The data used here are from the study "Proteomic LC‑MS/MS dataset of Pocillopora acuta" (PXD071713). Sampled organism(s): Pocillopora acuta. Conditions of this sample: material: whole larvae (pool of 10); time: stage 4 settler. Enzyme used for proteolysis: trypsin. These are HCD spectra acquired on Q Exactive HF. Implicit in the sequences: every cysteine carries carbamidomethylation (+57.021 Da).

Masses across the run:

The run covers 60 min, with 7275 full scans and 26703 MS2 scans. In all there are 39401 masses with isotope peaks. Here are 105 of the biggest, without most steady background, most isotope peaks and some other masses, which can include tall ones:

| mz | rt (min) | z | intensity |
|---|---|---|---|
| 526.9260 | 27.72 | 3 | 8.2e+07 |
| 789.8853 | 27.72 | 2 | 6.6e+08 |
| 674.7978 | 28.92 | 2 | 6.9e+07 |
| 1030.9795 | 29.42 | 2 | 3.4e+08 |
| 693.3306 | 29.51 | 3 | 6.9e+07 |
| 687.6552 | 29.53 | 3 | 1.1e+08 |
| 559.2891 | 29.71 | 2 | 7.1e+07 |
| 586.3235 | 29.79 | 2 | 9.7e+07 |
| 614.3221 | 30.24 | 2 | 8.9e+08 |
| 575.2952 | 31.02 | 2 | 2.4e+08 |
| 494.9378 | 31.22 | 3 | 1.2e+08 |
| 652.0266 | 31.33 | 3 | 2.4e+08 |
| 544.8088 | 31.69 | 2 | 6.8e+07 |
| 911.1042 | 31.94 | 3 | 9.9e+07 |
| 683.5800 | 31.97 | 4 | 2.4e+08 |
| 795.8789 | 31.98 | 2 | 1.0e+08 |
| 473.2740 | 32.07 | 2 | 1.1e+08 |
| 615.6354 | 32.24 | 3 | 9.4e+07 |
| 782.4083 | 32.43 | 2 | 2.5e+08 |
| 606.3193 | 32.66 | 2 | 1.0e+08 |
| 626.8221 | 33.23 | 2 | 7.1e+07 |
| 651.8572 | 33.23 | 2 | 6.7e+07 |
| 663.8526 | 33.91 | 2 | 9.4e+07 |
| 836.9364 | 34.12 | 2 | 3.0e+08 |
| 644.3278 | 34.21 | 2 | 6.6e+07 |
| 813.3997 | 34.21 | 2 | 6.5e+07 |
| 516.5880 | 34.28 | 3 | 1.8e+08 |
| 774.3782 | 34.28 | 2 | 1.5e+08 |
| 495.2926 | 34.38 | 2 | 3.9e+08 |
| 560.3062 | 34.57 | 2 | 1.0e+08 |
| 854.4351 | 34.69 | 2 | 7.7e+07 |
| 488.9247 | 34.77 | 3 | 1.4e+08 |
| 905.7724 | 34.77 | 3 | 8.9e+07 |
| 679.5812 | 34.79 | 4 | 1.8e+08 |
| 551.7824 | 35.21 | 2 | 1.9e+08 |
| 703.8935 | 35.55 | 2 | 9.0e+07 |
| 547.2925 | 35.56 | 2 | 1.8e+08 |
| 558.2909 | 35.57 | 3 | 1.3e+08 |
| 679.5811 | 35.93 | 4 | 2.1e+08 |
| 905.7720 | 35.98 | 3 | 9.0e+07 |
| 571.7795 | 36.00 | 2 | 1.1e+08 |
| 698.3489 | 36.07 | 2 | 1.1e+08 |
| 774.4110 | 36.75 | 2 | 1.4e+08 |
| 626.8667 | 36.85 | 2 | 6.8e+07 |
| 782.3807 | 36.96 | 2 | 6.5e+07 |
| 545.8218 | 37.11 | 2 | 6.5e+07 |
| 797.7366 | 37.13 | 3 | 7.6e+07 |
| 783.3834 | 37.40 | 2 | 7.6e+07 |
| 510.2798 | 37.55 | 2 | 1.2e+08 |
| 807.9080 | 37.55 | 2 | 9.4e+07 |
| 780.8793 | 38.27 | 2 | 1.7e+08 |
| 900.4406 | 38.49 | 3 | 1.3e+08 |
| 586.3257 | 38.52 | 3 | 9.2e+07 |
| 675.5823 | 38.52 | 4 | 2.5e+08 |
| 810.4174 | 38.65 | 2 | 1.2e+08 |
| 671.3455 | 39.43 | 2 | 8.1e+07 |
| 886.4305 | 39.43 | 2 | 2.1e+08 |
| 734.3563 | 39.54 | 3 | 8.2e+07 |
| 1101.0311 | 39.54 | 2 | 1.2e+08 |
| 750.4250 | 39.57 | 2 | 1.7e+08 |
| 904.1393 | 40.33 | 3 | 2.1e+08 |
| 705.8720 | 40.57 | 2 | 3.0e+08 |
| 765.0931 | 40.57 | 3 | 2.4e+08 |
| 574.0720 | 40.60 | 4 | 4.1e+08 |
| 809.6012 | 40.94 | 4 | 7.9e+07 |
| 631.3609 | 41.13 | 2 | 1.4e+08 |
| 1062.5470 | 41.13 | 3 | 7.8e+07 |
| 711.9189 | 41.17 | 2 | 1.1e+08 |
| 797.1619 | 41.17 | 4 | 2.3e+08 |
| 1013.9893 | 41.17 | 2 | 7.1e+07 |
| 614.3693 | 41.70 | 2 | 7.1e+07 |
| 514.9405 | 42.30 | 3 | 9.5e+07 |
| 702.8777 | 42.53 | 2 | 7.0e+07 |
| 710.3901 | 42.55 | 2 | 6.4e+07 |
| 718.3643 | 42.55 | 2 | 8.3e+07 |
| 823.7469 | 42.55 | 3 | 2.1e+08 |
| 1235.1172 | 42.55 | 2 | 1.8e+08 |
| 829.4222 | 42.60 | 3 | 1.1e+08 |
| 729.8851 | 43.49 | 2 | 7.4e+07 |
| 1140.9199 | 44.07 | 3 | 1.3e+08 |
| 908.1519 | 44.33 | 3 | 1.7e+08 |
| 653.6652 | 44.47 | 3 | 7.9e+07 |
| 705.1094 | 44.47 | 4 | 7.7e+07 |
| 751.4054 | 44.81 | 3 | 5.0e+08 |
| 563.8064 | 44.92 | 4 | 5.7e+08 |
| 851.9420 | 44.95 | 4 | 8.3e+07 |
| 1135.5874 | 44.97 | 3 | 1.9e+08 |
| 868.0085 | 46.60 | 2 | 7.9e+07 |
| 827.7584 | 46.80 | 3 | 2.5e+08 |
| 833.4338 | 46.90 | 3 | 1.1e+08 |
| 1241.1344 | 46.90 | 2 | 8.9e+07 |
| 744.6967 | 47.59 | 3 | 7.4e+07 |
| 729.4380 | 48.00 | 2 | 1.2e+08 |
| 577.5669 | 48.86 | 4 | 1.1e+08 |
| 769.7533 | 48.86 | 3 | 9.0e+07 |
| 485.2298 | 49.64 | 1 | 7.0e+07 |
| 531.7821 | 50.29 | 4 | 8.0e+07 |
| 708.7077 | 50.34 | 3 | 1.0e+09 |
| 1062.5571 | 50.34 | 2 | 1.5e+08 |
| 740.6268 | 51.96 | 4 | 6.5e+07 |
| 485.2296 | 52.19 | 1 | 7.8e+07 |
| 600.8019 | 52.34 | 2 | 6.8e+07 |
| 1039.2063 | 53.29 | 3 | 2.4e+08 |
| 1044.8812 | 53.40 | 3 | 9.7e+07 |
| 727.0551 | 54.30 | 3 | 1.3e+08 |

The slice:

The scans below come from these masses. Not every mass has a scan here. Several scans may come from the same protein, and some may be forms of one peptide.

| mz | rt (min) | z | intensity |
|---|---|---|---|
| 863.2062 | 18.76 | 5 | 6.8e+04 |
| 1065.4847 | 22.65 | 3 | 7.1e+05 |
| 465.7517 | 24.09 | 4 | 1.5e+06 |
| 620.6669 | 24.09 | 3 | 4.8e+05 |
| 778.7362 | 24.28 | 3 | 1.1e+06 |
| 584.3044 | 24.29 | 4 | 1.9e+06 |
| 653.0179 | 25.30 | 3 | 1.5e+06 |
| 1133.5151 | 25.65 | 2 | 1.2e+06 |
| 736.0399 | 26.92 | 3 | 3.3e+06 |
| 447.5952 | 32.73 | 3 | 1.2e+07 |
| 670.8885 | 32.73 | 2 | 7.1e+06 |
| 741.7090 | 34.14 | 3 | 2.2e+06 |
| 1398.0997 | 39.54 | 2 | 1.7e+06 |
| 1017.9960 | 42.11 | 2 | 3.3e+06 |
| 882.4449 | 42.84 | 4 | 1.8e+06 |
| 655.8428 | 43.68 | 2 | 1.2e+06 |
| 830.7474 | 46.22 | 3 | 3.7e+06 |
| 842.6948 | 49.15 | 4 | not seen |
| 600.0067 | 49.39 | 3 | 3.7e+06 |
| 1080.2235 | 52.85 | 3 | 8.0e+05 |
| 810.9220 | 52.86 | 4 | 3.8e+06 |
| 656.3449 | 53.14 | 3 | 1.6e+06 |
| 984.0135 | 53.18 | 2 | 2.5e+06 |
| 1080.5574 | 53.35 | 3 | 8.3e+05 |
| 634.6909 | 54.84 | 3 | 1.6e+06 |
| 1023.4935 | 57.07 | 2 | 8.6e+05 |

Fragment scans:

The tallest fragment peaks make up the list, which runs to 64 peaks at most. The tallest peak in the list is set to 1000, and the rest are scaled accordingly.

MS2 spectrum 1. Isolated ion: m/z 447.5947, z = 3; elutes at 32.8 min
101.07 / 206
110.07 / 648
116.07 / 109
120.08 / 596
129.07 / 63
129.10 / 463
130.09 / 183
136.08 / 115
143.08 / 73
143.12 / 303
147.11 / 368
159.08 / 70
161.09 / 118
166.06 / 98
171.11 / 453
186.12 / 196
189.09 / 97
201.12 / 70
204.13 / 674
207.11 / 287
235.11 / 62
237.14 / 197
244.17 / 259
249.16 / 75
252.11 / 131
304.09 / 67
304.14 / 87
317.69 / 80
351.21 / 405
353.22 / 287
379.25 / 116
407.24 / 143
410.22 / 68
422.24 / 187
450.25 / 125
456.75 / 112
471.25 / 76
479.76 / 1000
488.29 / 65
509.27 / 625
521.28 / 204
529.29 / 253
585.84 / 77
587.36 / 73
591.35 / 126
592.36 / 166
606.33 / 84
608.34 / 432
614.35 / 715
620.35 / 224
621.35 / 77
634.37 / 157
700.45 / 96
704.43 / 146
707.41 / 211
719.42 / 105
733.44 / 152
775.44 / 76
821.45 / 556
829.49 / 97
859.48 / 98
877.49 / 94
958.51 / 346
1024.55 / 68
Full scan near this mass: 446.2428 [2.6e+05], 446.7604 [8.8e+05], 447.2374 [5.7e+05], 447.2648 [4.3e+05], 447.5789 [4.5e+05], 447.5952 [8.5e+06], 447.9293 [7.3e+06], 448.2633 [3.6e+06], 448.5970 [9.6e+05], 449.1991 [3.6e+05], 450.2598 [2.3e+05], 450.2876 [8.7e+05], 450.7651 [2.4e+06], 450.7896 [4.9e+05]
Proposed sequence: LGLVHNVVSAFGK
Chance of being right: 99%
From: ATP synthase peripheral stalk subunit OSCP, mitochondrial (pdam_00007321, A0A3M6V1H2, Pocillopora damicornis)
What each peak is:
- imm H, 110.07
- imm F, 120.08
- y1-H2O, 129.10
- y1-NH3, 130.09
- a2, 143.12
- y1, 147.11
- internal-SA, 159.08
- b2, 171.11
- y2-H2O, 186.12
- y2, 204.13
- internal-VH, 237.14
- internal-HN, 252.11
- b6++, 317.69
- y3, 351.21
- internal-GLVH, 407.24
- y4, 422.24
- internal-VHNV, 450.25
- y9++, 479.76
- y5, 509.27
- y10++, 529.29
- y11++, 585.84
- y6, 608.34
- y12++, 614.35
- b6, 634.37
- y7, 707.41
- b7, 733.44
- y8, 821.45
- y9, 958.51

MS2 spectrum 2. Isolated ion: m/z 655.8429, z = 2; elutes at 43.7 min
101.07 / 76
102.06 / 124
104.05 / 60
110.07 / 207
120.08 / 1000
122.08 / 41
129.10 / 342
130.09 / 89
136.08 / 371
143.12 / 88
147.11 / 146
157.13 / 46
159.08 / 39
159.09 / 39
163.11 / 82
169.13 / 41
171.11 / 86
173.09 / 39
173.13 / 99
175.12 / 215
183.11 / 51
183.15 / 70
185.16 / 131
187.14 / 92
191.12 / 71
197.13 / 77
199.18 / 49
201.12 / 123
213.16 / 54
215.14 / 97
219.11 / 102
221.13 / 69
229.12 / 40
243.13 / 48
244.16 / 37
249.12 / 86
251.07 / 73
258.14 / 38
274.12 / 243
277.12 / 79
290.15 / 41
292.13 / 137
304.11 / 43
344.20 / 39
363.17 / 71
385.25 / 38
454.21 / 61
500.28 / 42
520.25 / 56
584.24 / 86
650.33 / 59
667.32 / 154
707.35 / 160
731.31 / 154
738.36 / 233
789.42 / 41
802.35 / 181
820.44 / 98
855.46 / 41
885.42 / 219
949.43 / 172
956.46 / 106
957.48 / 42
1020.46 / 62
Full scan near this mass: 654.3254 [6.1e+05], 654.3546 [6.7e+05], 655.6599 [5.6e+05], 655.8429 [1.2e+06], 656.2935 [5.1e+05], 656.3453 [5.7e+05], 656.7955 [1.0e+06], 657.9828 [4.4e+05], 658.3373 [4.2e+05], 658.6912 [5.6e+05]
Proposed sequence: LTFEIGPVCFK
Chance of being right: 99%
From: Fibrillar collagen NC1 domain-containing protein (pdam_00004432, A0A3M6URR0, Pocillopora damicornis)
What each peak is:
- imm E, 102.06
- imm F, 120.08
- y1-H2O, 129.10
- y1-NH3, 130.09
- y1, 147.11
- a2, 187.14
- b2-H2O, 197.13
- b2, 215.14
- b3-H2O, 344.20
- y3, 454.21
- y5, 650.33
- y6, 707.35
- y7, 820.44

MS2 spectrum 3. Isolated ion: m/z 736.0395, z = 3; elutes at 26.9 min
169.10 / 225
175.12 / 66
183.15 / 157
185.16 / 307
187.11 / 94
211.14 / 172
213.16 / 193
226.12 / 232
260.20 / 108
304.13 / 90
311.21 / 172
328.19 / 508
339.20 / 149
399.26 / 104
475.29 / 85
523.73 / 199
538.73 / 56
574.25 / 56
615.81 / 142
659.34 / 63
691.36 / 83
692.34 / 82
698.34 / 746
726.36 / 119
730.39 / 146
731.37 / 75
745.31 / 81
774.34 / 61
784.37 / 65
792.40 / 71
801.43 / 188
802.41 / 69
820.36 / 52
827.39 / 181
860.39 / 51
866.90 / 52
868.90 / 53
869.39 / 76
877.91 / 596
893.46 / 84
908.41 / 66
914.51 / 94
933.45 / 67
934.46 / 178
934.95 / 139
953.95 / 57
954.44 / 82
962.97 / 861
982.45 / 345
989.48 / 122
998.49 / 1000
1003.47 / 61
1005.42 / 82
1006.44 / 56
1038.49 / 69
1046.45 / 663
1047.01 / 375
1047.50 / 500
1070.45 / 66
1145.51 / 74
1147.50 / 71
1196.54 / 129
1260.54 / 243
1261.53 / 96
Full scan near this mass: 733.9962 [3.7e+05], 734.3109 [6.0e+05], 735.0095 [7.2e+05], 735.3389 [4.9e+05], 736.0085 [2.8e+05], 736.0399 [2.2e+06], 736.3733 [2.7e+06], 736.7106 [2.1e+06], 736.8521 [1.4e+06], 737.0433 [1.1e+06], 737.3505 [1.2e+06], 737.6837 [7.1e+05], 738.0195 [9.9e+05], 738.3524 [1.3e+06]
Proposed sequence: IPAGLTSDRLCETTSENTLK
Chance of being right: 99%
From: Galectin (A0A5H2QI57, Pocillopora damicornis)
What each peak is:
- internal-PA, 169.10
- a2, 183.15
- b2, 211.14
- internal-PAG, 226.12
- y2, 260.20
- a4, 311.21
- b4, 339.20
- y4, 475.29
- y6, 691.36
- y19+++, 698.34
- y12++, 726.36
- y7, 792.40
- y14++, 827.39
- y15-H2O++, 868.90
- y15++, 877.91
- y8, 893.46
- y16++, 934.46
- y17-H2O++, 953.95
- y17-NH3++, 954.44
- y17++, 962.97
- y18-H2O++, 989.48
- y18++, 998.49
- y19-NH3++, 1038.49
- y19++, 1047.01
Probable second peptide in the scan: ADRDEASPYAAM[Oxidation]LAAQDVAAR/3 at m/z 736.68, with y1 175.12, y7 730.39, b7 745.31, y8 801.43, b9 1005.42, b11 1147.50

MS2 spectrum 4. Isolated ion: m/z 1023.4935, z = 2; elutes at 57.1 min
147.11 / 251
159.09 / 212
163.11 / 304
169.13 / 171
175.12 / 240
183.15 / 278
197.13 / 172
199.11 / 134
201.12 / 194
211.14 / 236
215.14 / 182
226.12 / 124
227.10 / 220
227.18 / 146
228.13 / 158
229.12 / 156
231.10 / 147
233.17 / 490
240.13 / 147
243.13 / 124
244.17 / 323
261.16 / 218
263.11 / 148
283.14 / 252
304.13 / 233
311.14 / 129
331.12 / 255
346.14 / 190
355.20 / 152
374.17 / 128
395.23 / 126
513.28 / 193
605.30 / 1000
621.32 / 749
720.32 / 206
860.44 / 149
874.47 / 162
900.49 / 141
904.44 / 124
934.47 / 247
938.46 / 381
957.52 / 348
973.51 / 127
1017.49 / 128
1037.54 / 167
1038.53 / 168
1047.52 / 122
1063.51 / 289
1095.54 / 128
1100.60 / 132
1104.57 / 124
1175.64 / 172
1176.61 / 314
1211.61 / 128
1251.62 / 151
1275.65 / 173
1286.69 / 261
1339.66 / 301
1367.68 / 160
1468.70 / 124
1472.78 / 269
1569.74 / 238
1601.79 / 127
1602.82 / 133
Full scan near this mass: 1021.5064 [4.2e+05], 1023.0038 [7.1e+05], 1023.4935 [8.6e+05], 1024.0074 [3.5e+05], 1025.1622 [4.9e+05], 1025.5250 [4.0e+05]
Proposed sequence: ESFITEYLETLDPFEGR
Chance of being right: 99%
From: Uncharacterized protein (pdam_00007801, A0A3M6V4H6, Pocillopora damicornis)
What each peak is:
- y1, 175.12
- b3-H2O, 346.14
- internal-PFE, 374.17
- y5, 605.30
- y6, 720.32
- y8, 934.47
- y9, 1063.51
- y10, 1176.61
- y11, 1339.66
- y12, 1468.70
- y13, 1569.74

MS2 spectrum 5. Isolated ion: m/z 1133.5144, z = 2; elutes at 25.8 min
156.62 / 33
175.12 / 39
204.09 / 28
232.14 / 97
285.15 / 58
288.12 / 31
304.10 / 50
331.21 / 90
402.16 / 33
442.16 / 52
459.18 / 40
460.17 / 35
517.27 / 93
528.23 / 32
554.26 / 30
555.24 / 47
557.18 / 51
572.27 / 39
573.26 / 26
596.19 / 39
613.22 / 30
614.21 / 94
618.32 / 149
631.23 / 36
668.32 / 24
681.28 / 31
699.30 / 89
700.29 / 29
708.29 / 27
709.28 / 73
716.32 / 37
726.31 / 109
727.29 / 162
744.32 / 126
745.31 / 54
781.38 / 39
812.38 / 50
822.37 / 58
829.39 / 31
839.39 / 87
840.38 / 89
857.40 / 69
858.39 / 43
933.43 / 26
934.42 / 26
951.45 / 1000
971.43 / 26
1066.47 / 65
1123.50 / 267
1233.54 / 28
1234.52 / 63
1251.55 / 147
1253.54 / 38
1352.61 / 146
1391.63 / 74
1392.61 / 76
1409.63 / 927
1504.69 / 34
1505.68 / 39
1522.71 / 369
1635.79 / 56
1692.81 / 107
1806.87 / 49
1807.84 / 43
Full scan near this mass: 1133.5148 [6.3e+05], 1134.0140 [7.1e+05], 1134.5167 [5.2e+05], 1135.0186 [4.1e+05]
Proposed sequence: GDTGENGLIGTQGDP[Oxidation]GYTGEVGR
Chance of being right: 75%
Competing matches: none of these (25%)
From: Fibrillar collagen NC1 domain-containing protein (pdam_00004432, A0A3M6URR0, Pocillopora damicornis), if the peptide is right
What each peak is:
- y1, 175.12
- y2, 232.14
- internal-NGL, 285.15
- internal-TGE, 288.12
- y3, 331.21
- internal-TGEN, 402.16
- b5-H2O, 442.16
- b5, 460.17
- y5, 517.27
- b6-NH3, 557.18
- b7-H2O, 613.22
- b7-NH3, 614.21
- y6, 618.32
- b7, 631.23
- a8, 716.32
- b8-H2O, 726.31
- b8-NH3, 727.29
- b8, 744.32
- y7, 781.38
- b9-H2O, 839.39
- b9-NH3, 840.38
- b9, 857.40
- y9-H2O, 933.43
- y9-NH3, 934.42
- y9, 951.45
- y10, 1066.47
- y11, 1123.50
- y12-H2O, 1233.54
- y12-NH3, 1234.52
- y12, 1251.55
- y13, 1352.61
- y14-H2O, 1391.63
- y14-NH3, 1392.61
- y14, 1409.63
- y15-H2O, 1504.69
- y15-NH3, 1505.68
- y15, 1522.71
- y16, 1635.79
- y17, 1692.81
- y18, 1806.87

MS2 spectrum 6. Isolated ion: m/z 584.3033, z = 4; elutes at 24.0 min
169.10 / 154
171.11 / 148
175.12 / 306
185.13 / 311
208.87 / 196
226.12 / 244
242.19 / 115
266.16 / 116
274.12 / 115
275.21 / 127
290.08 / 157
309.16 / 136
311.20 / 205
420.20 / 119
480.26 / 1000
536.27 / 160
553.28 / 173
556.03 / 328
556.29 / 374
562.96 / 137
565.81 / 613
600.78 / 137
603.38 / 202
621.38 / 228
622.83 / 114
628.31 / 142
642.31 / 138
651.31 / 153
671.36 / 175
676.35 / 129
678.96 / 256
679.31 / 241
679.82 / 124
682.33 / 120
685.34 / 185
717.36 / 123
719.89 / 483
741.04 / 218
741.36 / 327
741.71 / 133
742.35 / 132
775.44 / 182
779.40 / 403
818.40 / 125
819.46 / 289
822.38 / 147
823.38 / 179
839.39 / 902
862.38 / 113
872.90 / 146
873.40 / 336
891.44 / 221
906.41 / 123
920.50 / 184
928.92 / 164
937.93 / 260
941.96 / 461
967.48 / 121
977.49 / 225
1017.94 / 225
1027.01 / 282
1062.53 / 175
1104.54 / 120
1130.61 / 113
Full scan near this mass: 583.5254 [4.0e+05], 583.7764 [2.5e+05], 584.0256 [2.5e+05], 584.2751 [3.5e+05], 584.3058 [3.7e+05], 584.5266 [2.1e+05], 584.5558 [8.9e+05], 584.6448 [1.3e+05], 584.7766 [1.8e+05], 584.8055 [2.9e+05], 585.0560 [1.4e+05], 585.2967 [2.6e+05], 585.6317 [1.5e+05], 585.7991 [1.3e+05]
Relative to scan 3, the neutral mass is about 128.09 Da heavier. Moved by the same mass, divided by the ion's charge: that scan's y4 to 603.38 (y5 here), y6 to 819.46 (y7 here), y7 to 920.50 (y8 here), y14++ to 891.44 (y15++ here), y15++ to 941.96 (y16++ here).
Proposed sequence: IPAGLTSDRLCETTSENTLKK
Chance of being right: 90%
From: Galectin (A0A5H2QI57, Pocillopora damicornis)
What each peak is:
- internal-PAG, 226.12
- y2, 275.21
- y20++++, 556.03
- y20++++ isotope, 556.29
- y5, 603.38
- y16+++, 628.31
- y20+++, 741.04
- y7, 819.46
- y15++, 891.44
- y8, 920.50
- y16++, 941.96
- y18++, 1027.01
- y19++, 1062.53

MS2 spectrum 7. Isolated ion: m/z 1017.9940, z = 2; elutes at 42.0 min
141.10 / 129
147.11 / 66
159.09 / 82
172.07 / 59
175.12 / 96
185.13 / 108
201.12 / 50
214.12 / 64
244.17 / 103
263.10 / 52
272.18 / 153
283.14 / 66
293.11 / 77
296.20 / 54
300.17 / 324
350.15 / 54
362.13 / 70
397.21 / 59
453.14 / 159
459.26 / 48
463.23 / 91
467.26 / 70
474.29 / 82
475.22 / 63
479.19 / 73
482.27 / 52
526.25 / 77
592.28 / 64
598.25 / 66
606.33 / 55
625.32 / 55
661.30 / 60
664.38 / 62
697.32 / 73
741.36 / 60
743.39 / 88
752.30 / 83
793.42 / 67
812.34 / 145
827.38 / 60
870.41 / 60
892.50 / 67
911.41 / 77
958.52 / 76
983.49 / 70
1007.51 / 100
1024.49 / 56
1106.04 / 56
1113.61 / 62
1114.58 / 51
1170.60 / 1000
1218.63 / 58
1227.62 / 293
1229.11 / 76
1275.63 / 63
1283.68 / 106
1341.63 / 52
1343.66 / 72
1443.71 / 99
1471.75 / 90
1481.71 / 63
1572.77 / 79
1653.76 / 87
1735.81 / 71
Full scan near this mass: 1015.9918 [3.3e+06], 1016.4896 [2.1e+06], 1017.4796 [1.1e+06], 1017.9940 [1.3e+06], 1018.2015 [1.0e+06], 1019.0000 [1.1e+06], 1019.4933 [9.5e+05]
Proposed sequence: IWYECIPDEANAVDVLK
Chance of being right: 99%
From: Galectin (A0A5H2QI57, Pocillopora damicornis)
What each peak is:
- y1, 147.11
- imm W, 159.09
- a2, 272.18
- b2, 300.17
- internal-YEC, 453.14
- b3, 463.23
- y4, 474.29
- internal-WYE, 479.19
- b4, 592.28
- internal-PDEANA, 598.25
- b5, 752.30
- y9, 958.52
- y11, 1170.60
- y12, 1283.68
- y13, 1443.71
- y14, 1572.77
- y15, 1735.81

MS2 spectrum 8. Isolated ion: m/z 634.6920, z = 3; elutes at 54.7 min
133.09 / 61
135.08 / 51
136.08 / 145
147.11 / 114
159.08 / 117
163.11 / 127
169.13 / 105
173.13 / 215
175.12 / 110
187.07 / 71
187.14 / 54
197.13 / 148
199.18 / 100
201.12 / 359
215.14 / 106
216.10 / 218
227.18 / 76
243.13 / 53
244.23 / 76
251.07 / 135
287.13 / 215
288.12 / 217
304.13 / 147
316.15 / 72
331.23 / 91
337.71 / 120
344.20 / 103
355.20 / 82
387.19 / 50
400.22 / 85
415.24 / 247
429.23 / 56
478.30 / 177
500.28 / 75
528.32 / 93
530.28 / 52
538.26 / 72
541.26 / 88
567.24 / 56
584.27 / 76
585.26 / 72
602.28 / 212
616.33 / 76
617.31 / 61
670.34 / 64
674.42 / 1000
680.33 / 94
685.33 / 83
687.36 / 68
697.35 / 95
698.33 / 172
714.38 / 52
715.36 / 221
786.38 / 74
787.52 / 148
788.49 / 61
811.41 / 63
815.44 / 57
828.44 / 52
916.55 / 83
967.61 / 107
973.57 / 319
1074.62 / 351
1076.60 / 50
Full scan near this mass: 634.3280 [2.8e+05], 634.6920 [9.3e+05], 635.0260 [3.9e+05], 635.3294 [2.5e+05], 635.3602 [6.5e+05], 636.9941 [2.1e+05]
Proposed sequence: unknown

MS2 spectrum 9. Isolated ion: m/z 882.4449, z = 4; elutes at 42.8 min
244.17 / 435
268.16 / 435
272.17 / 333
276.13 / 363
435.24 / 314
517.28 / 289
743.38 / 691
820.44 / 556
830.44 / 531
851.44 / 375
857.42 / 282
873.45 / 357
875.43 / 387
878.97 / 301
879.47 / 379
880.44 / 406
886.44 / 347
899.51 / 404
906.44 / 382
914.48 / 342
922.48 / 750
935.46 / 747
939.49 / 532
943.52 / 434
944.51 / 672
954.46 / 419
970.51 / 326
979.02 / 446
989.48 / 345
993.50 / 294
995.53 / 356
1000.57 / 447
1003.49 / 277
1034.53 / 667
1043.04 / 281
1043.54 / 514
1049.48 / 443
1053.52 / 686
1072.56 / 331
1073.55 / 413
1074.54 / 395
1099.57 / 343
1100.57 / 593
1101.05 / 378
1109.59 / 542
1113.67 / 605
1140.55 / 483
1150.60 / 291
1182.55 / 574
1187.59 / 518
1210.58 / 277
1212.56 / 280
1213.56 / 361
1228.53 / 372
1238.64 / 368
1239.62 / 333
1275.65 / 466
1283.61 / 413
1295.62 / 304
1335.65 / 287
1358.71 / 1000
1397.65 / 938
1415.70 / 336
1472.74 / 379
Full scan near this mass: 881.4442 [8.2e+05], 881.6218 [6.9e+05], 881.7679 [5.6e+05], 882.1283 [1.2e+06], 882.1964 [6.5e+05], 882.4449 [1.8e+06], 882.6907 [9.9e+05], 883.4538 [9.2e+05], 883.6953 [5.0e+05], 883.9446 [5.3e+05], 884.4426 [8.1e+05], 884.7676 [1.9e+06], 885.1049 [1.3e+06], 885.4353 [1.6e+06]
Proposed sequence: GFAFVSM[Oxidation]SDQAAVDQILEDKPQVVDGQTVYPR
Chance of being right: 90%
From: RRM domain-containing protein (pdam_00019346, A0A3M6V0W7, Pocillopora damicornis)
What each peak is:
- y2, 272.17
- b3, 276.13
- y3, 435.24
- y4-NH3, 517.28
- y7, 820.44
- y15-NH3++, 857.42
- y16++, 922.48
- y8, 935.46
- y17-NH3++, 970.51
- y17++, 979.02
- y9, 1034.53
- y19++, 1100.57
- b12, 1228.53
- y12, 1358.71

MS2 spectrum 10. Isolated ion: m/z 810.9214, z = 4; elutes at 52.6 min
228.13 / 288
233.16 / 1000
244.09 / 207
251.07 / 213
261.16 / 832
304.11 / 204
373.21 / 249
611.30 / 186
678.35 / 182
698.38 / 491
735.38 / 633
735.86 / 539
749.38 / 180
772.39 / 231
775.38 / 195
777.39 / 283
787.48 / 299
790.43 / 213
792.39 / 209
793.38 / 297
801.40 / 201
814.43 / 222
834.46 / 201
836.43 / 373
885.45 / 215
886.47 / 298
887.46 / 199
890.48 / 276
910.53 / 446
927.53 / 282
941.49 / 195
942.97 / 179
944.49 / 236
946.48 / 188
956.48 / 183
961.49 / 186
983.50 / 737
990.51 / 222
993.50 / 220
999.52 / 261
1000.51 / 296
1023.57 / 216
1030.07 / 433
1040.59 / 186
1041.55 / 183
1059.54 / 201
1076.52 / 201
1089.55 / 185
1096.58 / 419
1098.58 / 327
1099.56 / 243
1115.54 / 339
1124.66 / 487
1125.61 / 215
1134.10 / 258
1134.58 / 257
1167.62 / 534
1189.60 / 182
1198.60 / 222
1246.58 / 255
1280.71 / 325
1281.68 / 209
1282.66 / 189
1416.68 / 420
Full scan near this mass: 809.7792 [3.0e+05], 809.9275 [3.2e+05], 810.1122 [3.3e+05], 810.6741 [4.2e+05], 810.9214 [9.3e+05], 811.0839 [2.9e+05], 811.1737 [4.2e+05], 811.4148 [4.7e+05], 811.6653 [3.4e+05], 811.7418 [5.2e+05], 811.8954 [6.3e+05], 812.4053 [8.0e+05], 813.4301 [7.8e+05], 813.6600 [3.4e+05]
Proposed sequence: LFIGGLNEEASEEDIKN[Deamidated]VLAIFTPHQPEK selected as M+1
Chance of being right: 75%
Competing matches: LFIGGLNEEASEEDIKNVLAIFTPHQPEK selected as M+2 (10%)
From: RRM domain-containing protein (pdam_00019346, A0A3M6V0W7, Pocillopora damicornis)
What each peak is (first sequence):
- internal-IGG, 228.13
- a2, 233.16
- b2, 261.16
- y3, 373.21
- b7-NH3, 698.38
- y6, 735.38
- y7, 836.43
- b26+++, 956.48
- y8, 983.50
- y17++, 990.51
- y19-H2O++, 1089.55
- y9, 1096.58
- y19++, 1098.58
- y20++, 1134.10
- y10, 1167.62
- y21-H2O++, 1189.60
- y21++, 1198.60
- y11, 1280.71

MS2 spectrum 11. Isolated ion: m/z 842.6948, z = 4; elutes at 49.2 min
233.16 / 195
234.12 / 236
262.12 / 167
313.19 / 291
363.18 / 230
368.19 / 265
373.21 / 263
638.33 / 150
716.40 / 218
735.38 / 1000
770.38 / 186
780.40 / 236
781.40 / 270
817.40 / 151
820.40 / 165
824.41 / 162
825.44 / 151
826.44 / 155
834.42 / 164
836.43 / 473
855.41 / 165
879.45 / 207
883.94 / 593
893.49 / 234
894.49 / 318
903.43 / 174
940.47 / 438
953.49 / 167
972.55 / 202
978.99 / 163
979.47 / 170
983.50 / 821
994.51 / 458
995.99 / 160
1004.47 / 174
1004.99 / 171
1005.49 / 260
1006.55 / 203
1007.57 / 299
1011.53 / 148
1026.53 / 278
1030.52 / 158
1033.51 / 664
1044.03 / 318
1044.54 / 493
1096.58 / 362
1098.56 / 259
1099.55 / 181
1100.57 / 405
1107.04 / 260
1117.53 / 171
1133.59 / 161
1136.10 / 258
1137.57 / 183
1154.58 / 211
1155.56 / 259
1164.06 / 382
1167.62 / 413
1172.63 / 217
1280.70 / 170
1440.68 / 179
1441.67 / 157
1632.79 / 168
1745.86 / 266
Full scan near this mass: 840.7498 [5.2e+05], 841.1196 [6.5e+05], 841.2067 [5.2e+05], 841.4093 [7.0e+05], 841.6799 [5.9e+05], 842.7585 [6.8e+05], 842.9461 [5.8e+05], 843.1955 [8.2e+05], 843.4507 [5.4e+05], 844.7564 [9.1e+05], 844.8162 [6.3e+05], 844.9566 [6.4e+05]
Proposed sequence: KLFIGGLNEEASEEDIKNVLAIFTPHQPEK selected as M+1
Chance of being right: 90%
From: RRM domain-containing protein (pdam_00019346, A0A3M6V0W7, Pocillopora damicornis)
What each peak is:
- internal-PHQ, 363.18
- y6++, 368.19
- y3, 373.21
- y5, 638.33
- y6, 735.38
- y7, 836.43
- b9, 972.55
- y8, 983.50
- b18++, 994.51
- b19++, 1044.03
- b19++ isotope, 1044.54
- y9, 1096.58
- b20++, 1100.57
- y20++, 1133.59
- b21++, 1136.10
- y10, 1167.62
- b11, 1172.63
- y11, 1280.70
- b15, 1632.79
- b16, 1745.86

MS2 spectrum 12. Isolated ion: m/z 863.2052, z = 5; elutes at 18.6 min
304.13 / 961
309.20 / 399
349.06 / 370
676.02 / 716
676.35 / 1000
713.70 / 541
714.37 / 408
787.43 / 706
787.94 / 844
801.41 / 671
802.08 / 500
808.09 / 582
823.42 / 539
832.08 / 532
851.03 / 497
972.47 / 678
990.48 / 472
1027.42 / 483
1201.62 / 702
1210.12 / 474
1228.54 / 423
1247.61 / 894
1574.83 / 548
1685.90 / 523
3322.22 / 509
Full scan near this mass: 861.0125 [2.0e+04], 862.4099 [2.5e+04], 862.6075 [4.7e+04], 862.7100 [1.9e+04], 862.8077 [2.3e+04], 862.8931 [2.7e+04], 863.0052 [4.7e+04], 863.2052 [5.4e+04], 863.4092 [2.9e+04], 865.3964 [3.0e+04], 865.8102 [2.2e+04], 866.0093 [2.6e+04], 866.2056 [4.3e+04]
Proposed sequence: no reliable match

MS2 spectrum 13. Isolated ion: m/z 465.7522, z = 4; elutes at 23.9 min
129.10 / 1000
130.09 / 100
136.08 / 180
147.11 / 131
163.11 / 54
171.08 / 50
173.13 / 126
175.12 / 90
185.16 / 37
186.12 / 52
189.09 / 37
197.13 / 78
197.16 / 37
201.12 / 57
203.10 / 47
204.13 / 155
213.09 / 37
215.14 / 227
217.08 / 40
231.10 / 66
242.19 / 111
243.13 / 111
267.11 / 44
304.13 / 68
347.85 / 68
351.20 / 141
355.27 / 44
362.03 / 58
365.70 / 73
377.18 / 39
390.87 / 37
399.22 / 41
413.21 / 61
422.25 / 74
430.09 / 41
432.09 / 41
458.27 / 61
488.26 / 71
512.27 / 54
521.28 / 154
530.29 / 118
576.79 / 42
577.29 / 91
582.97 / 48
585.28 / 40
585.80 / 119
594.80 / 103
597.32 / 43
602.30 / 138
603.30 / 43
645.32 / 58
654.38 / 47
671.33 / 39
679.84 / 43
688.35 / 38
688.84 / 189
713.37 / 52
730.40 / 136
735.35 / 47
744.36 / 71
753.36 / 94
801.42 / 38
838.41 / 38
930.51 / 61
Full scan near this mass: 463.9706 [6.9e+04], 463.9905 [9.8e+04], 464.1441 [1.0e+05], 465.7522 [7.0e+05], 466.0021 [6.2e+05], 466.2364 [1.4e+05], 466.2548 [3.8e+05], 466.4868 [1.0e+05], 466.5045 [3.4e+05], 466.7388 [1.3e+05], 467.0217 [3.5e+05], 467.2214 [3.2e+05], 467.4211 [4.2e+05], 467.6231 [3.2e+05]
Proposed sequence: LKLESTEESLKNHFGK
Chance of being right: 99%
From: RRM domain-containing protein (pdam_00019346, A0A3M6V0W7, Pocillopora damicornis)
What each peak is:
- y1-H2O, 129.10
- y1-NH3, 130.09
- y1, 147.11
- internal-ST-H2O, 171.08
- internal-SL-CO, 173.13
- y2-H2O, 186.12
- internal-ST, 189.09
- internal-SL, 201.12
- internal-TE-CO, 203.10
- y2, 204.13
- internal-TE-H2O, 213.09
- internal-LE-CO, 215.14
- internal-ES, 217.08
- internal-TE, 231.10
- b2, 242.19
- internal-LE, 243.13
- y3, 351.20
- b3, 355.27
- y6++, 365.70
- y7++, 422.25
- y4, 488.26
- y9-H2O++, 521.28
- y9++, 530.29
- y15+++, 582.97
- y5-NH3, 585.28
- y10-H2O++, 585.80
- y10++, 594.80
- y5, 602.30
- y11++, 645.32
- b6-H2O, 654.38
- y12-H2O++, 679.84
- y12++, 688.84
- y6-NH3, 713.37
- y6, 730.40
- y13-H2O++, 744.36
- y13++, 753.36
- y8, 930.51

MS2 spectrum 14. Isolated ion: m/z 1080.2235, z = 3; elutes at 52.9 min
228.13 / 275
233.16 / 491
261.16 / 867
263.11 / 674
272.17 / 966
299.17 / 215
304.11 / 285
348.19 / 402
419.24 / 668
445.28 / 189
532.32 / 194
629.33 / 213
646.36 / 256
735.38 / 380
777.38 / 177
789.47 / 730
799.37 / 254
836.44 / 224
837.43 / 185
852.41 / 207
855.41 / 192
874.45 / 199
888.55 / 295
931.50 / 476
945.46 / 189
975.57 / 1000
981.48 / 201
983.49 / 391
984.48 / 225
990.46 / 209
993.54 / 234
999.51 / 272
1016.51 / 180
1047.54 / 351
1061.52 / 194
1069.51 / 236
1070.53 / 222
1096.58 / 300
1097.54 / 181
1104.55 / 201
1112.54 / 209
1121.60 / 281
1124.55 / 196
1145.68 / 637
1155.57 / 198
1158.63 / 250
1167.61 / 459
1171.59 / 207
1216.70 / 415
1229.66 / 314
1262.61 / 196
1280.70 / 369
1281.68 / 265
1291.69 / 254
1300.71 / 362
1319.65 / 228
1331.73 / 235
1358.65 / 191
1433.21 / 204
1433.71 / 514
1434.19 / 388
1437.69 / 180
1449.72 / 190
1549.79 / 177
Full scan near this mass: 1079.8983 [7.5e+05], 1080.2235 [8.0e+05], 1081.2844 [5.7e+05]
Proposed sequence: LFIGGLNEEASEEDIKNVLAIFTPHQPEK
Chance of being right: 90%
From: RRM domain-containing protein (pdam_00019346, A0A3M6V0W7, Pocillopora damicornis)
What each peak is:
- internal-IGG, 228.13
- a2, 233.16
- b2, 261.16
- y6, 735.38
- y7, 836.44
- y8, 983.49
- y9, 1096.58
- y10, 1167.61
- y22++, 1262.61
- y11, 1280.70
- y23++, 1319.65
- y26++, 1433.21
- b26++, 1433.71

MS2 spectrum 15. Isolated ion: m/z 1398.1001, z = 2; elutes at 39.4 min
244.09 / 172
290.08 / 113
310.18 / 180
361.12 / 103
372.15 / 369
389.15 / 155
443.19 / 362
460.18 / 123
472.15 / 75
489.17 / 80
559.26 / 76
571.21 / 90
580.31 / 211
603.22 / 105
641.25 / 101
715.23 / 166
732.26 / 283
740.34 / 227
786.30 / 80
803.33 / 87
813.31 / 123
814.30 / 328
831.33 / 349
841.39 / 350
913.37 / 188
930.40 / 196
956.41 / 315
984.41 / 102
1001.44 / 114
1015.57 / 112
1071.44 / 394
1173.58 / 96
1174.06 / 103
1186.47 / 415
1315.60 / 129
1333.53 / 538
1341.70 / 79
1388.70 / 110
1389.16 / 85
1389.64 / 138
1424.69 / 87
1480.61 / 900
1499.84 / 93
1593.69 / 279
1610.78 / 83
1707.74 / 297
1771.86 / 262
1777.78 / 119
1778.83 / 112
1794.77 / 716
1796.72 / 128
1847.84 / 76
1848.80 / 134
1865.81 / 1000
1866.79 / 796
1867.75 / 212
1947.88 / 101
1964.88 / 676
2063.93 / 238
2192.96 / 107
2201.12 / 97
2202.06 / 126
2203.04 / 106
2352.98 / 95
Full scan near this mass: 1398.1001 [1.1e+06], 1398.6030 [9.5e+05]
Proposed sequence: NEQACEVVASNIFFDDDTCGNVYK
Chance of being right: 99%
From: Galectin (A0A5H2QI57, Pocillopora damicornis)
What each peak is:
- b2, 244.09
- internal-CE, 290.08
- y2, 310.18
- internal-ACE, 361.12
- b3, 372.15
- internal-CEV, 389.15
- b4, 443.19
- internal-ACEV, 460.18
- y5, 580.31
- b5, 603.22
- b6-NH3, 715.23
- b6, 732.26
- y6, 740.34
- b7-H2O, 813.31
- b7-NH3, 814.30
- b7, 831.33
- y7, 841.39
- b8-NH3, 913.37
- b8, 930.40
- y8, 956.41
- b9-NH3, 984.41
- b9, 1001.44
- y9, 1071.44
- y10, 1186.47
- b12, 1315.60
- y11, 1333.53
- y12, 1480.61
- y13, 1593.69
- y14, 1707.74
- y15, 1794.77
- y16, 1865.81
- y17, 1964.88
- y18, 2063.93
- y19, 2192.96
- y20, 2352.98

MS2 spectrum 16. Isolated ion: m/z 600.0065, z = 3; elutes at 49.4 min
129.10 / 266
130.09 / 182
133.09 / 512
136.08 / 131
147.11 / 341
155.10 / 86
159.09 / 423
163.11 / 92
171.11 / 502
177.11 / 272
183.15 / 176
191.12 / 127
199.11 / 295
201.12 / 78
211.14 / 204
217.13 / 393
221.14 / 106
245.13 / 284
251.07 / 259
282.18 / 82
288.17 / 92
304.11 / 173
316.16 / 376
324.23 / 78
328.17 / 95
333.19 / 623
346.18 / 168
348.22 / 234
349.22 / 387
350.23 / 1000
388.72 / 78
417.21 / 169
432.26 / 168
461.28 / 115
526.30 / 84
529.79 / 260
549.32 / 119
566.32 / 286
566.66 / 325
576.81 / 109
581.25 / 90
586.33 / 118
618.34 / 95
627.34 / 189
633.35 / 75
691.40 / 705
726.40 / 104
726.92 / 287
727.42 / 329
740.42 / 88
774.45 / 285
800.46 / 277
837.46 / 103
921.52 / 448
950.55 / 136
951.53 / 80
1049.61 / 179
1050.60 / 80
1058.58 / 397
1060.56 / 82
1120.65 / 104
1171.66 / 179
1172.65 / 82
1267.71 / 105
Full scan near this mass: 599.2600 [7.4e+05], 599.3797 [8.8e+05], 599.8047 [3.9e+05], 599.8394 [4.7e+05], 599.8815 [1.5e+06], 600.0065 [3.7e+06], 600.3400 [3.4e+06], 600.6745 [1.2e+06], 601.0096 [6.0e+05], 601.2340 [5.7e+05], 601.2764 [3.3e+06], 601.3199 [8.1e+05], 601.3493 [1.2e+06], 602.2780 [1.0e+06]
Proposed sequence: TPFAPILHFTQIVWK
Chance of being right: 99%
From: ShKT domain-containing protein (pdam_00002424, A0A3M6USJ8, Pocillopora damicornis)
What each peak is:
- y1-H2O, 129.10
- y1-NH3, 130.09
- y1, 147.11
- imm W, 159.09
- a2, 171.11
- internal-PI-CO, 183.15
- b2, 199.11
- internal-PI, 211.14
- internal-PF-CO, 217.13
- internal-PF, 245.13
- internal-API, 282.18
- y2-NH3, 316.16
- internal-PIL, 324.23
- b3-H2O, 328.17
- y2, 333.19
- b3, 346.18
- b4, 417.21
- y3, 432.26
- internal-PFAPI, 526.30
- y8++, 529.79
- y14+++, 566.32
- y14+++ isotope, 566.66
- y9++, 586.33
- b11-H2O++, 618.34
- b11++, 627.34
- y11++, 691.40
- y12++, 726.92
- y12++ isotope, 727.42
- y6, 774.45
- y13++, 800.46
- y7, 921.52
- y8, 1058.58
- y9, 1171.66
- y10-NH3, 1267.71

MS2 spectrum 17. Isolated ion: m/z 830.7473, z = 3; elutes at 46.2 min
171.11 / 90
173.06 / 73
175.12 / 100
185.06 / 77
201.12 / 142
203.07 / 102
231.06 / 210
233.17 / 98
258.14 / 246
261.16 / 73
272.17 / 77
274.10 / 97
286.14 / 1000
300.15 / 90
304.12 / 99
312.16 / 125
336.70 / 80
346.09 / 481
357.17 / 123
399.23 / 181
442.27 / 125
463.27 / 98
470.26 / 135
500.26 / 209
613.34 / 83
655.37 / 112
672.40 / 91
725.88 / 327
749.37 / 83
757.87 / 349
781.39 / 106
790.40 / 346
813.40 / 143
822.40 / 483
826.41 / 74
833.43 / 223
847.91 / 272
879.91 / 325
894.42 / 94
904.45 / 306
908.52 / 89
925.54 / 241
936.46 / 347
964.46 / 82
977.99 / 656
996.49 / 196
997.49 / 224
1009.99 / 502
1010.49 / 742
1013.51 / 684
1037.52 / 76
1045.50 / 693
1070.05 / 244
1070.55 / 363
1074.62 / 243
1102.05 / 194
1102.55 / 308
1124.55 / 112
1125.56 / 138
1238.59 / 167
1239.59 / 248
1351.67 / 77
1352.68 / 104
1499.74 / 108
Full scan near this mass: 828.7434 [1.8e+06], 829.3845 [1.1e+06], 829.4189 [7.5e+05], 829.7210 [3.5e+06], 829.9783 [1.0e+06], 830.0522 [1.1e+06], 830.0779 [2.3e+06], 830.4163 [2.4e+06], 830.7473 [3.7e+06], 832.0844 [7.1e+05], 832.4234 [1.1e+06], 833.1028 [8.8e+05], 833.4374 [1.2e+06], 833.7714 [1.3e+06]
Proposed sequence: DGLLAFLDEPM[Oxidation]ESEPGVPFRPR selected as M+2
Chance of being right: 95%
From: PCI domain-containing protein (pdam_00013004, A0A3M6U5N7, Pocillopora damicornis)
What each peak is:
- b2, 173.06
- y1, 175.12
- a3, 258.14
- y2, 272.17
- b3, 286.14
- y5++, 336.70
- b4, 399.23
- a5, 442.27
- y8++, 463.27
- b5, 470.26
- y5-NH3, 655.37
- y13-CH4SO++, 725.88
- y13++, 757.87
- y14-CH4SO++, 790.40
- y14-H2O++, 813.40
- y14++, 822.40
- y15-CH4SO++, 847.91
- y15++, 879.91
- y16-CH4SO++, 904.45
- y8-NH3, 908.52
- y8, 925.54
- y16++, 936.46
- y17-CH4SO++, 977.99
- y17++, 1009.99
- y17++ isotope, 1010.49
- y18-CH4SO++, 1013.51
- y18++, 1045.50
- y19-CH4SO++, 1070.05
- y19-CH4SO++ isotope, 1070.55
- y19++, 1102.05
- y19++ isotope, 1102.55

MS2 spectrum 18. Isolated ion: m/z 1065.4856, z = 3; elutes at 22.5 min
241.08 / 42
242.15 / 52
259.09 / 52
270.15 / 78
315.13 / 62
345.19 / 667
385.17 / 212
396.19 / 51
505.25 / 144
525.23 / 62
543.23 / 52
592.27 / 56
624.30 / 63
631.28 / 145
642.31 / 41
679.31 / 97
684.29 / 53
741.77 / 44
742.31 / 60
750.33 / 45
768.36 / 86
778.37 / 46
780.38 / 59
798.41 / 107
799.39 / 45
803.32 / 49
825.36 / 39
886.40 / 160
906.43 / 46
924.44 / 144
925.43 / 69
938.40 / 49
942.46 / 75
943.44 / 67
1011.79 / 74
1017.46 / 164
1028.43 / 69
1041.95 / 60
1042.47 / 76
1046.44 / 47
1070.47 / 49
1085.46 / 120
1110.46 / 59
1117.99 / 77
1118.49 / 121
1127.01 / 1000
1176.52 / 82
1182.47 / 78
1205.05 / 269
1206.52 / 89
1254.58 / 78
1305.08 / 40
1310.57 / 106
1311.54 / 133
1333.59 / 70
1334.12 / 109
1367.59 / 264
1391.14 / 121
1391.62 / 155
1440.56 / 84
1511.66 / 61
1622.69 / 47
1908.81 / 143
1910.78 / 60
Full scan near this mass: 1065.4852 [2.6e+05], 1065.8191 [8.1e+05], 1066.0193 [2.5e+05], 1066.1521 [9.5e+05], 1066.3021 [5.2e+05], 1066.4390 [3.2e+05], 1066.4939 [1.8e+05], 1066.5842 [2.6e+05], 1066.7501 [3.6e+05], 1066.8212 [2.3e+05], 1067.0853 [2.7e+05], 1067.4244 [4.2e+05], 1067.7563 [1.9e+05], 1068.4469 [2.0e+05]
Proposed sequence: GSP[Oxidation]GVDGTVGVP[Oxidation]GPM[Oxidation]GSAGAKGPQGPQGDNGDP[Oxidation]GR
Chance of being right: 35%
Competing matches: none of these (65%)
From: Fibrillar collagen NC1 domain-containing protein (pdam_00004432, A0A3M6URR0, Pocillopora damicornis), if the peptide is right
What each peak is:
- internal-P[Oxidation]GV, 270.15
- b4, 315.13
- y3, 345.19
- internal-P[Oxidation]GVD, 385.17
- b5-H2O, 396.19
- y11++, 543.23
- y6, 631.28
- y14++, 684.29
- b9-H2O, 768.36
- y8, 803.32
- b10-H2O, 825.36
- b11-H2O, 924.44
- b11, 942.46
- y33+++, 1017.46
- y10, 1028.43
- y22++, 1041.95
- y23++, 1070.47
- y11, 1085.46
- y24-H2O++, 1117.99
- y24-NH3++, 1118.49
- y24++, 1127.01
- y25++, 1176.52
- y26++, 1205.05
- y27++, 1254.58
- y13, 1310.57
- y29++, 1333.59
- y14, 1367.59
- y30++, 1391.14

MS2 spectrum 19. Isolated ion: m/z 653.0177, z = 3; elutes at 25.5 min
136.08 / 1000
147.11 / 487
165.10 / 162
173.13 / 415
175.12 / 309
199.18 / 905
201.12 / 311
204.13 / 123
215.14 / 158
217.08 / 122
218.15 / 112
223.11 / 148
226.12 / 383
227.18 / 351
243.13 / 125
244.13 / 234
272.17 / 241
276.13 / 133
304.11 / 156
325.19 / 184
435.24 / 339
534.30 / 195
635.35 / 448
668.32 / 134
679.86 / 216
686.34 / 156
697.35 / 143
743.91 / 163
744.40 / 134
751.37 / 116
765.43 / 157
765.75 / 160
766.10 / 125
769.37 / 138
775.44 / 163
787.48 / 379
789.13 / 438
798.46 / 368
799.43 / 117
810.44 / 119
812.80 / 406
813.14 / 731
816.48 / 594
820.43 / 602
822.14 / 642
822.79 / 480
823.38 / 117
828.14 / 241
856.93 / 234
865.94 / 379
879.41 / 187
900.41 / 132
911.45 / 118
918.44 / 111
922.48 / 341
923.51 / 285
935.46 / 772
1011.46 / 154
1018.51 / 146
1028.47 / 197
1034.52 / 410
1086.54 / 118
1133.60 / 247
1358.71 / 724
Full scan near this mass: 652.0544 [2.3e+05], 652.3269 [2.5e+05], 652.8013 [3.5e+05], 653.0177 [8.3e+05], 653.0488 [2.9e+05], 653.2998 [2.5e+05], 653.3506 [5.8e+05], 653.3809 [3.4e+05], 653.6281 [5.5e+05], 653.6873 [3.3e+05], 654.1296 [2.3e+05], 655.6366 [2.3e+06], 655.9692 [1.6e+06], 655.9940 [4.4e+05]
Against scan 9, the neutral mass is about 1569.72 Da lighter. Shared peaks include that scan's y2, y3, y7, y8, y9, y12 and y16++.
Proposed sequence: ILEDKPQVVDGQTVYPR
Chance of being right: 99%
From: RRM domain-containing protein (pdam_00019346, A0A3M6V0W7, Pocillopora damicornis)
What each peak is:
- imm Y, 136.08
- internal-TV-CO, 173.13
- y1, 175.12
- a2, 199.18
- internal-TV, 201.12
- internal-LE-CO, 215.14
- internal-PQ, 226.12
- b2, 227.18
- internal-LE, 243.13
- internal-DK, 244.13
- y2, 272.17
- internal-PQV, 325.19
- y3, 435.24
- y4, 534.30
- y5, 635.35
- y12++, 679.86
- y13++, 743.91
- y7, 820.43
- y15-H2O++, 856.93
- y15++, 865.94
- y8-NH3, 918.44
- y16++, 922.48
- b8, 923.51
- y8, 935.46
- y9, 1034.52
- y10, 1133.60
- y12, 1358.71

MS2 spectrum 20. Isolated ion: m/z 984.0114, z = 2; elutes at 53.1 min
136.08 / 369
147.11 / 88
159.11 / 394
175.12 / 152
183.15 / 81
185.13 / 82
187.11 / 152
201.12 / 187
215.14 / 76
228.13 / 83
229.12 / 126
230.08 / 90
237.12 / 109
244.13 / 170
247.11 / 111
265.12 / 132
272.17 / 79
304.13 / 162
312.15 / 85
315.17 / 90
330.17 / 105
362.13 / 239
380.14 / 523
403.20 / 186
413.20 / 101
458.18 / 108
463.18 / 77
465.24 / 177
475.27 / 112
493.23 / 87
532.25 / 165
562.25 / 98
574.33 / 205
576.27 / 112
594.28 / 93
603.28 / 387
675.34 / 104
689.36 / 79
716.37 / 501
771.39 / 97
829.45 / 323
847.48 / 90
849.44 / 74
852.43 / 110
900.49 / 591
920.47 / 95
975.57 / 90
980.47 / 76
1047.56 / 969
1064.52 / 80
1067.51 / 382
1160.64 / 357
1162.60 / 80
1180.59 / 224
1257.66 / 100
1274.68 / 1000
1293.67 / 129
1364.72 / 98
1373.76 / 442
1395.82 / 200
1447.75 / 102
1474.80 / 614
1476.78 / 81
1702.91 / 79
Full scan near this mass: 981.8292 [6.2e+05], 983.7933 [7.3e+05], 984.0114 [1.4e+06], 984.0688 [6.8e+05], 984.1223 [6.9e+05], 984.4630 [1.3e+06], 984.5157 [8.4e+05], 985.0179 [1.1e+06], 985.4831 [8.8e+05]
Proposed sequence: YTDITVNLFAILAENNR
Chance of being right: 99%
From: ATP synthase peripheral stalk subunit OSCP, mitochondrial (pdam_00007321, A0A3M6V1H2, Pocillopora damicornis)
What each peak is:
- imm Y, 136.08
- y1, 175.12
- internal-AI, 185.13
- internal-TV, 201.12
- internal-IT, 215.14
- internal-NL, 228.13
- internal-DI, 229.12
- a2, 237.12
- b2-H2O, 247.11
- b2, 265.12
- internal-TDI-H2O, 312.15
- internal-TDI, 330.17
- b3-H2O, 362.13
- b3, 380.14
- y3, 403.20
- a4, 465.24
- b4, 493.23
- y4, 532.25
- b5-H2O, 576.27
- b5, 594.28
- y5, 603.28
- b6-H2O, 675.34
- y6, 716.37
- y7, 829.45
- y8, 900.49
- b8, 920.47
- y9, 1047.56
- y10, 1160.64
- y11-NH3, 1257.66
- y11, 1274.68
- y12, 1373.76
- y13, 1474.80
- y15, 1702.91
Probable second peptide in the scan: SVGADNYDAMLDSVM[Oxidation]ALISQYDVGRDK/3 at m/z 983.79, with y1 147.11, b2 187.11, b3 244.13, b4 315.17, y5 574.33, y6 689.36, y7 852.43, y8 980.47, y9 1067.51, y10 1180.59, y11 1293.67, y12 1364.72

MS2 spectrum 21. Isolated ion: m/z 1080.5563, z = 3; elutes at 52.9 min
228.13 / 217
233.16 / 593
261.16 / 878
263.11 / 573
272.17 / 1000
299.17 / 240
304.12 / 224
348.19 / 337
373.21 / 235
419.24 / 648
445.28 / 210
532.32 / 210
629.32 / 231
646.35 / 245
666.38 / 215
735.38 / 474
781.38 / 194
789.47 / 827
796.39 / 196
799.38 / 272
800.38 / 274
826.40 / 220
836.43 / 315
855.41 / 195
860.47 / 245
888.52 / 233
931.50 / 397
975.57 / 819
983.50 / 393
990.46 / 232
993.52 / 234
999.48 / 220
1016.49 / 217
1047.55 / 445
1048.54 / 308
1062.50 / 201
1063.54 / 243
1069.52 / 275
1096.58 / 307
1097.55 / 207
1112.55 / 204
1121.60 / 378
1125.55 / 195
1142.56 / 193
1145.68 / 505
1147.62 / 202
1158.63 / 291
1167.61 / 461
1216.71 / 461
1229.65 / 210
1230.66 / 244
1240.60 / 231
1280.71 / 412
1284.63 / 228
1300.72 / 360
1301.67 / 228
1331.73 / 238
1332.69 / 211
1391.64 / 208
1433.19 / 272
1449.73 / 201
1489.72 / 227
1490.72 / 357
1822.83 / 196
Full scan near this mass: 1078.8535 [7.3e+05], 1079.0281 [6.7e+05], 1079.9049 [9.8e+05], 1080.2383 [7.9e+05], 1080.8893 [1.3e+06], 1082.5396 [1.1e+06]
Proposed sequence: LFIGGLNEEASEEDIKNVLAIFTPHQPEK selected as M+1
Chance of being right: 40%
Competing matches: LFIGGLN[Deamidated]EEASEEDIKNVLAIFTPHQPEK (20%); LFIGGLNEEASEEDIKN[Deamidated]VLAIFTPHQPEK (20%); none of these (20%)
From: RRM domain-containing protein (pdam_00019346, A0A3M6V0W7, Pocillopora damicornis)
What each peak is (first sequence):
- internal-IGG, 228.13
- a2, 233.16
- b2, 261.16
- y3, 373.21
- y6, 735.38
- y7, 836.43
- y8, 983.50
- b20-NH3++, 1063.54
- y9, 1096.58
- y10, 1167.61
- y11, 1280.71

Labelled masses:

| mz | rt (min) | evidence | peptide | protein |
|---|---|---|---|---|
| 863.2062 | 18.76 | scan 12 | unlabelled | - |
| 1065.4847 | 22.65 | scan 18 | GSP[Oxidation]GVDGTVGVP[Oxidation]GPM[Oxidation]GSAGAKGPQGPQGDNGDP[Oxidation]GR (only a guess) | Fibrillar collagen NC1 domain-containing protein (A0A3M6URR0), if the peptide is right |
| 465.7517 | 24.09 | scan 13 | LKLESTEESLKNHFGK | RRM domain-containing protein (A0A3M6V0W7) |
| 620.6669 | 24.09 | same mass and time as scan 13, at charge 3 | LKLESTEESLKNHFGK | RRM domain-containing protein (A0A3M6V0W7) |
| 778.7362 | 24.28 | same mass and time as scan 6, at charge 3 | IPAGLTSDRLCETTSENTLKK | Galectin (A0A5H2QI57) |
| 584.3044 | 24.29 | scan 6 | IPAGLTSDRLCETTSENTLKK | Galectin (A0A5H2QI57) |
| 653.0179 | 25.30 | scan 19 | ILEDKPQVVDGQTVYPR | RRM domain-containing protein (A0A3M6V0W7) |
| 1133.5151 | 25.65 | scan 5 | GDTGENGLIGTQGDP[Oxidation]GYTGEVGR (uncertain) | Fibrillar collagen NC1 domain-containing protein (A0A3M6URR0), if the peptide is right |
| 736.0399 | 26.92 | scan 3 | IPAGLTSDRLCETTSENTLK | Galectin (A0A5H2QI57) |
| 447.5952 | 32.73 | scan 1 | LGLVHNVVSAFGK | ATP synthase peripheral stalk subunit OSCP, mitochondrial (A0A3M6V1H2) |
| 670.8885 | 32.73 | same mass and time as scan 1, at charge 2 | LGLVHNVVSAFGK | ATP synthase peripheral stalk subunit OSCP, mitochondrial (A0A3M6V1H2) |
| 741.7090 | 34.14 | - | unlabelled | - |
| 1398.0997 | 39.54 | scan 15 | NEQACEVVASNIFFDDDTCGNVYK | Galectin (A0A5H2QI57) |
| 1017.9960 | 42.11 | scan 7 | IWYECIPDEANAVDVLK | Galectin (A0A5H2QI57) |
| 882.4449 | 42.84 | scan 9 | GFAFVSM[Oxidation]SDQAAVDQILEDKPQVVDGQTVYPR | RRM domain-containing protein (A0A3M6V0W7) |
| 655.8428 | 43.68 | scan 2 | LTFEIGPVCFK | Fibrillar collagen NC1 domain-containing protein (A0A3M6URR0) |
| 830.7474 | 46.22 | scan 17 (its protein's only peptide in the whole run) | DGLLAFLDEPM[Oxidation]ESEPGVPFRPR selected as M+2 | PCI domain-containing protein (A0A3M6U5N7) (rests on one peptide) |
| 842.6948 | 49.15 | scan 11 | KLFIGGLNEEASEEDIKNVLAIFTPHQPEK selected as M+1 | RRM domain-containing protein (A0A3M6V0W7) |
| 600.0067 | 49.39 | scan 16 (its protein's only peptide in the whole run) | TPFAPILHFTQIVWK | ShKT domain-containing protein (A0A3M6USJ8) (rests on one peptide) |
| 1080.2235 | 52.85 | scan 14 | LFIGGLNEEASEEDIKNVLAIFTPHQPEK | RRM domain-containing protein (A0A3M6V0W7) |
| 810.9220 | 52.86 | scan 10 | LFIGGLNEEASEEDIKN[Deamidated]VLAIFTPHQPEK selected as M+1 (uncertain) | RRM domain-containing protein (A0A3M6V0W7) |
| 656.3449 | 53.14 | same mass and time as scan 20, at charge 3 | YTDITVNLFAILAENNR | ATP synthase peripheral stalk subunit OSCP, mitochondrial (A0A3M6V1H2) |
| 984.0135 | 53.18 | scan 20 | YTDITVNLFAILAENNR | ATP synthase peripheral stalk subunit OSCP, mitochondrial (A0A3M6V1H2) |
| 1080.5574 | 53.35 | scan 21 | LFIGGLNEEASEEDIKNVLAIFTPHQPEK selected as M+1 (modification uncertain) | RRM domain-containing protein (A0A3M6V0W7) |
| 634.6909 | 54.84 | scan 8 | unlabelled | - |
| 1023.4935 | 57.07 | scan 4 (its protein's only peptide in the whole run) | ESFITEYLETLDPFEGR | Uncharacterized protein (A0A3M6V4H6) (rests on one peptide) |

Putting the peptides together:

- Scans 1 and 20: 2 peptides of ATP synthase peripheral stalk subunit OSCP, mitochondrial (pdam_00007321, A0A3M6V1H2, Pocillopora damicornis). These scans cover residues 107-136 of its 219 residues.
- Scans 3, 6, 7 and 15: 4 peptides of Galectin (A0A5H2QI57, Pocillopora damicornis). These scans cover residues 200-220, 227-250 and 254-270 of its 293 residues.
- Scans 9, 10, 11, 13, 14, 19 and 21: 5 peptides of RRM domain-containing protein (pdam_00019346, A0A3M6V0W7, Pocillopora damicornis). These scans cover residues 20-35, 54-85 and 103-132 of its 317 residues.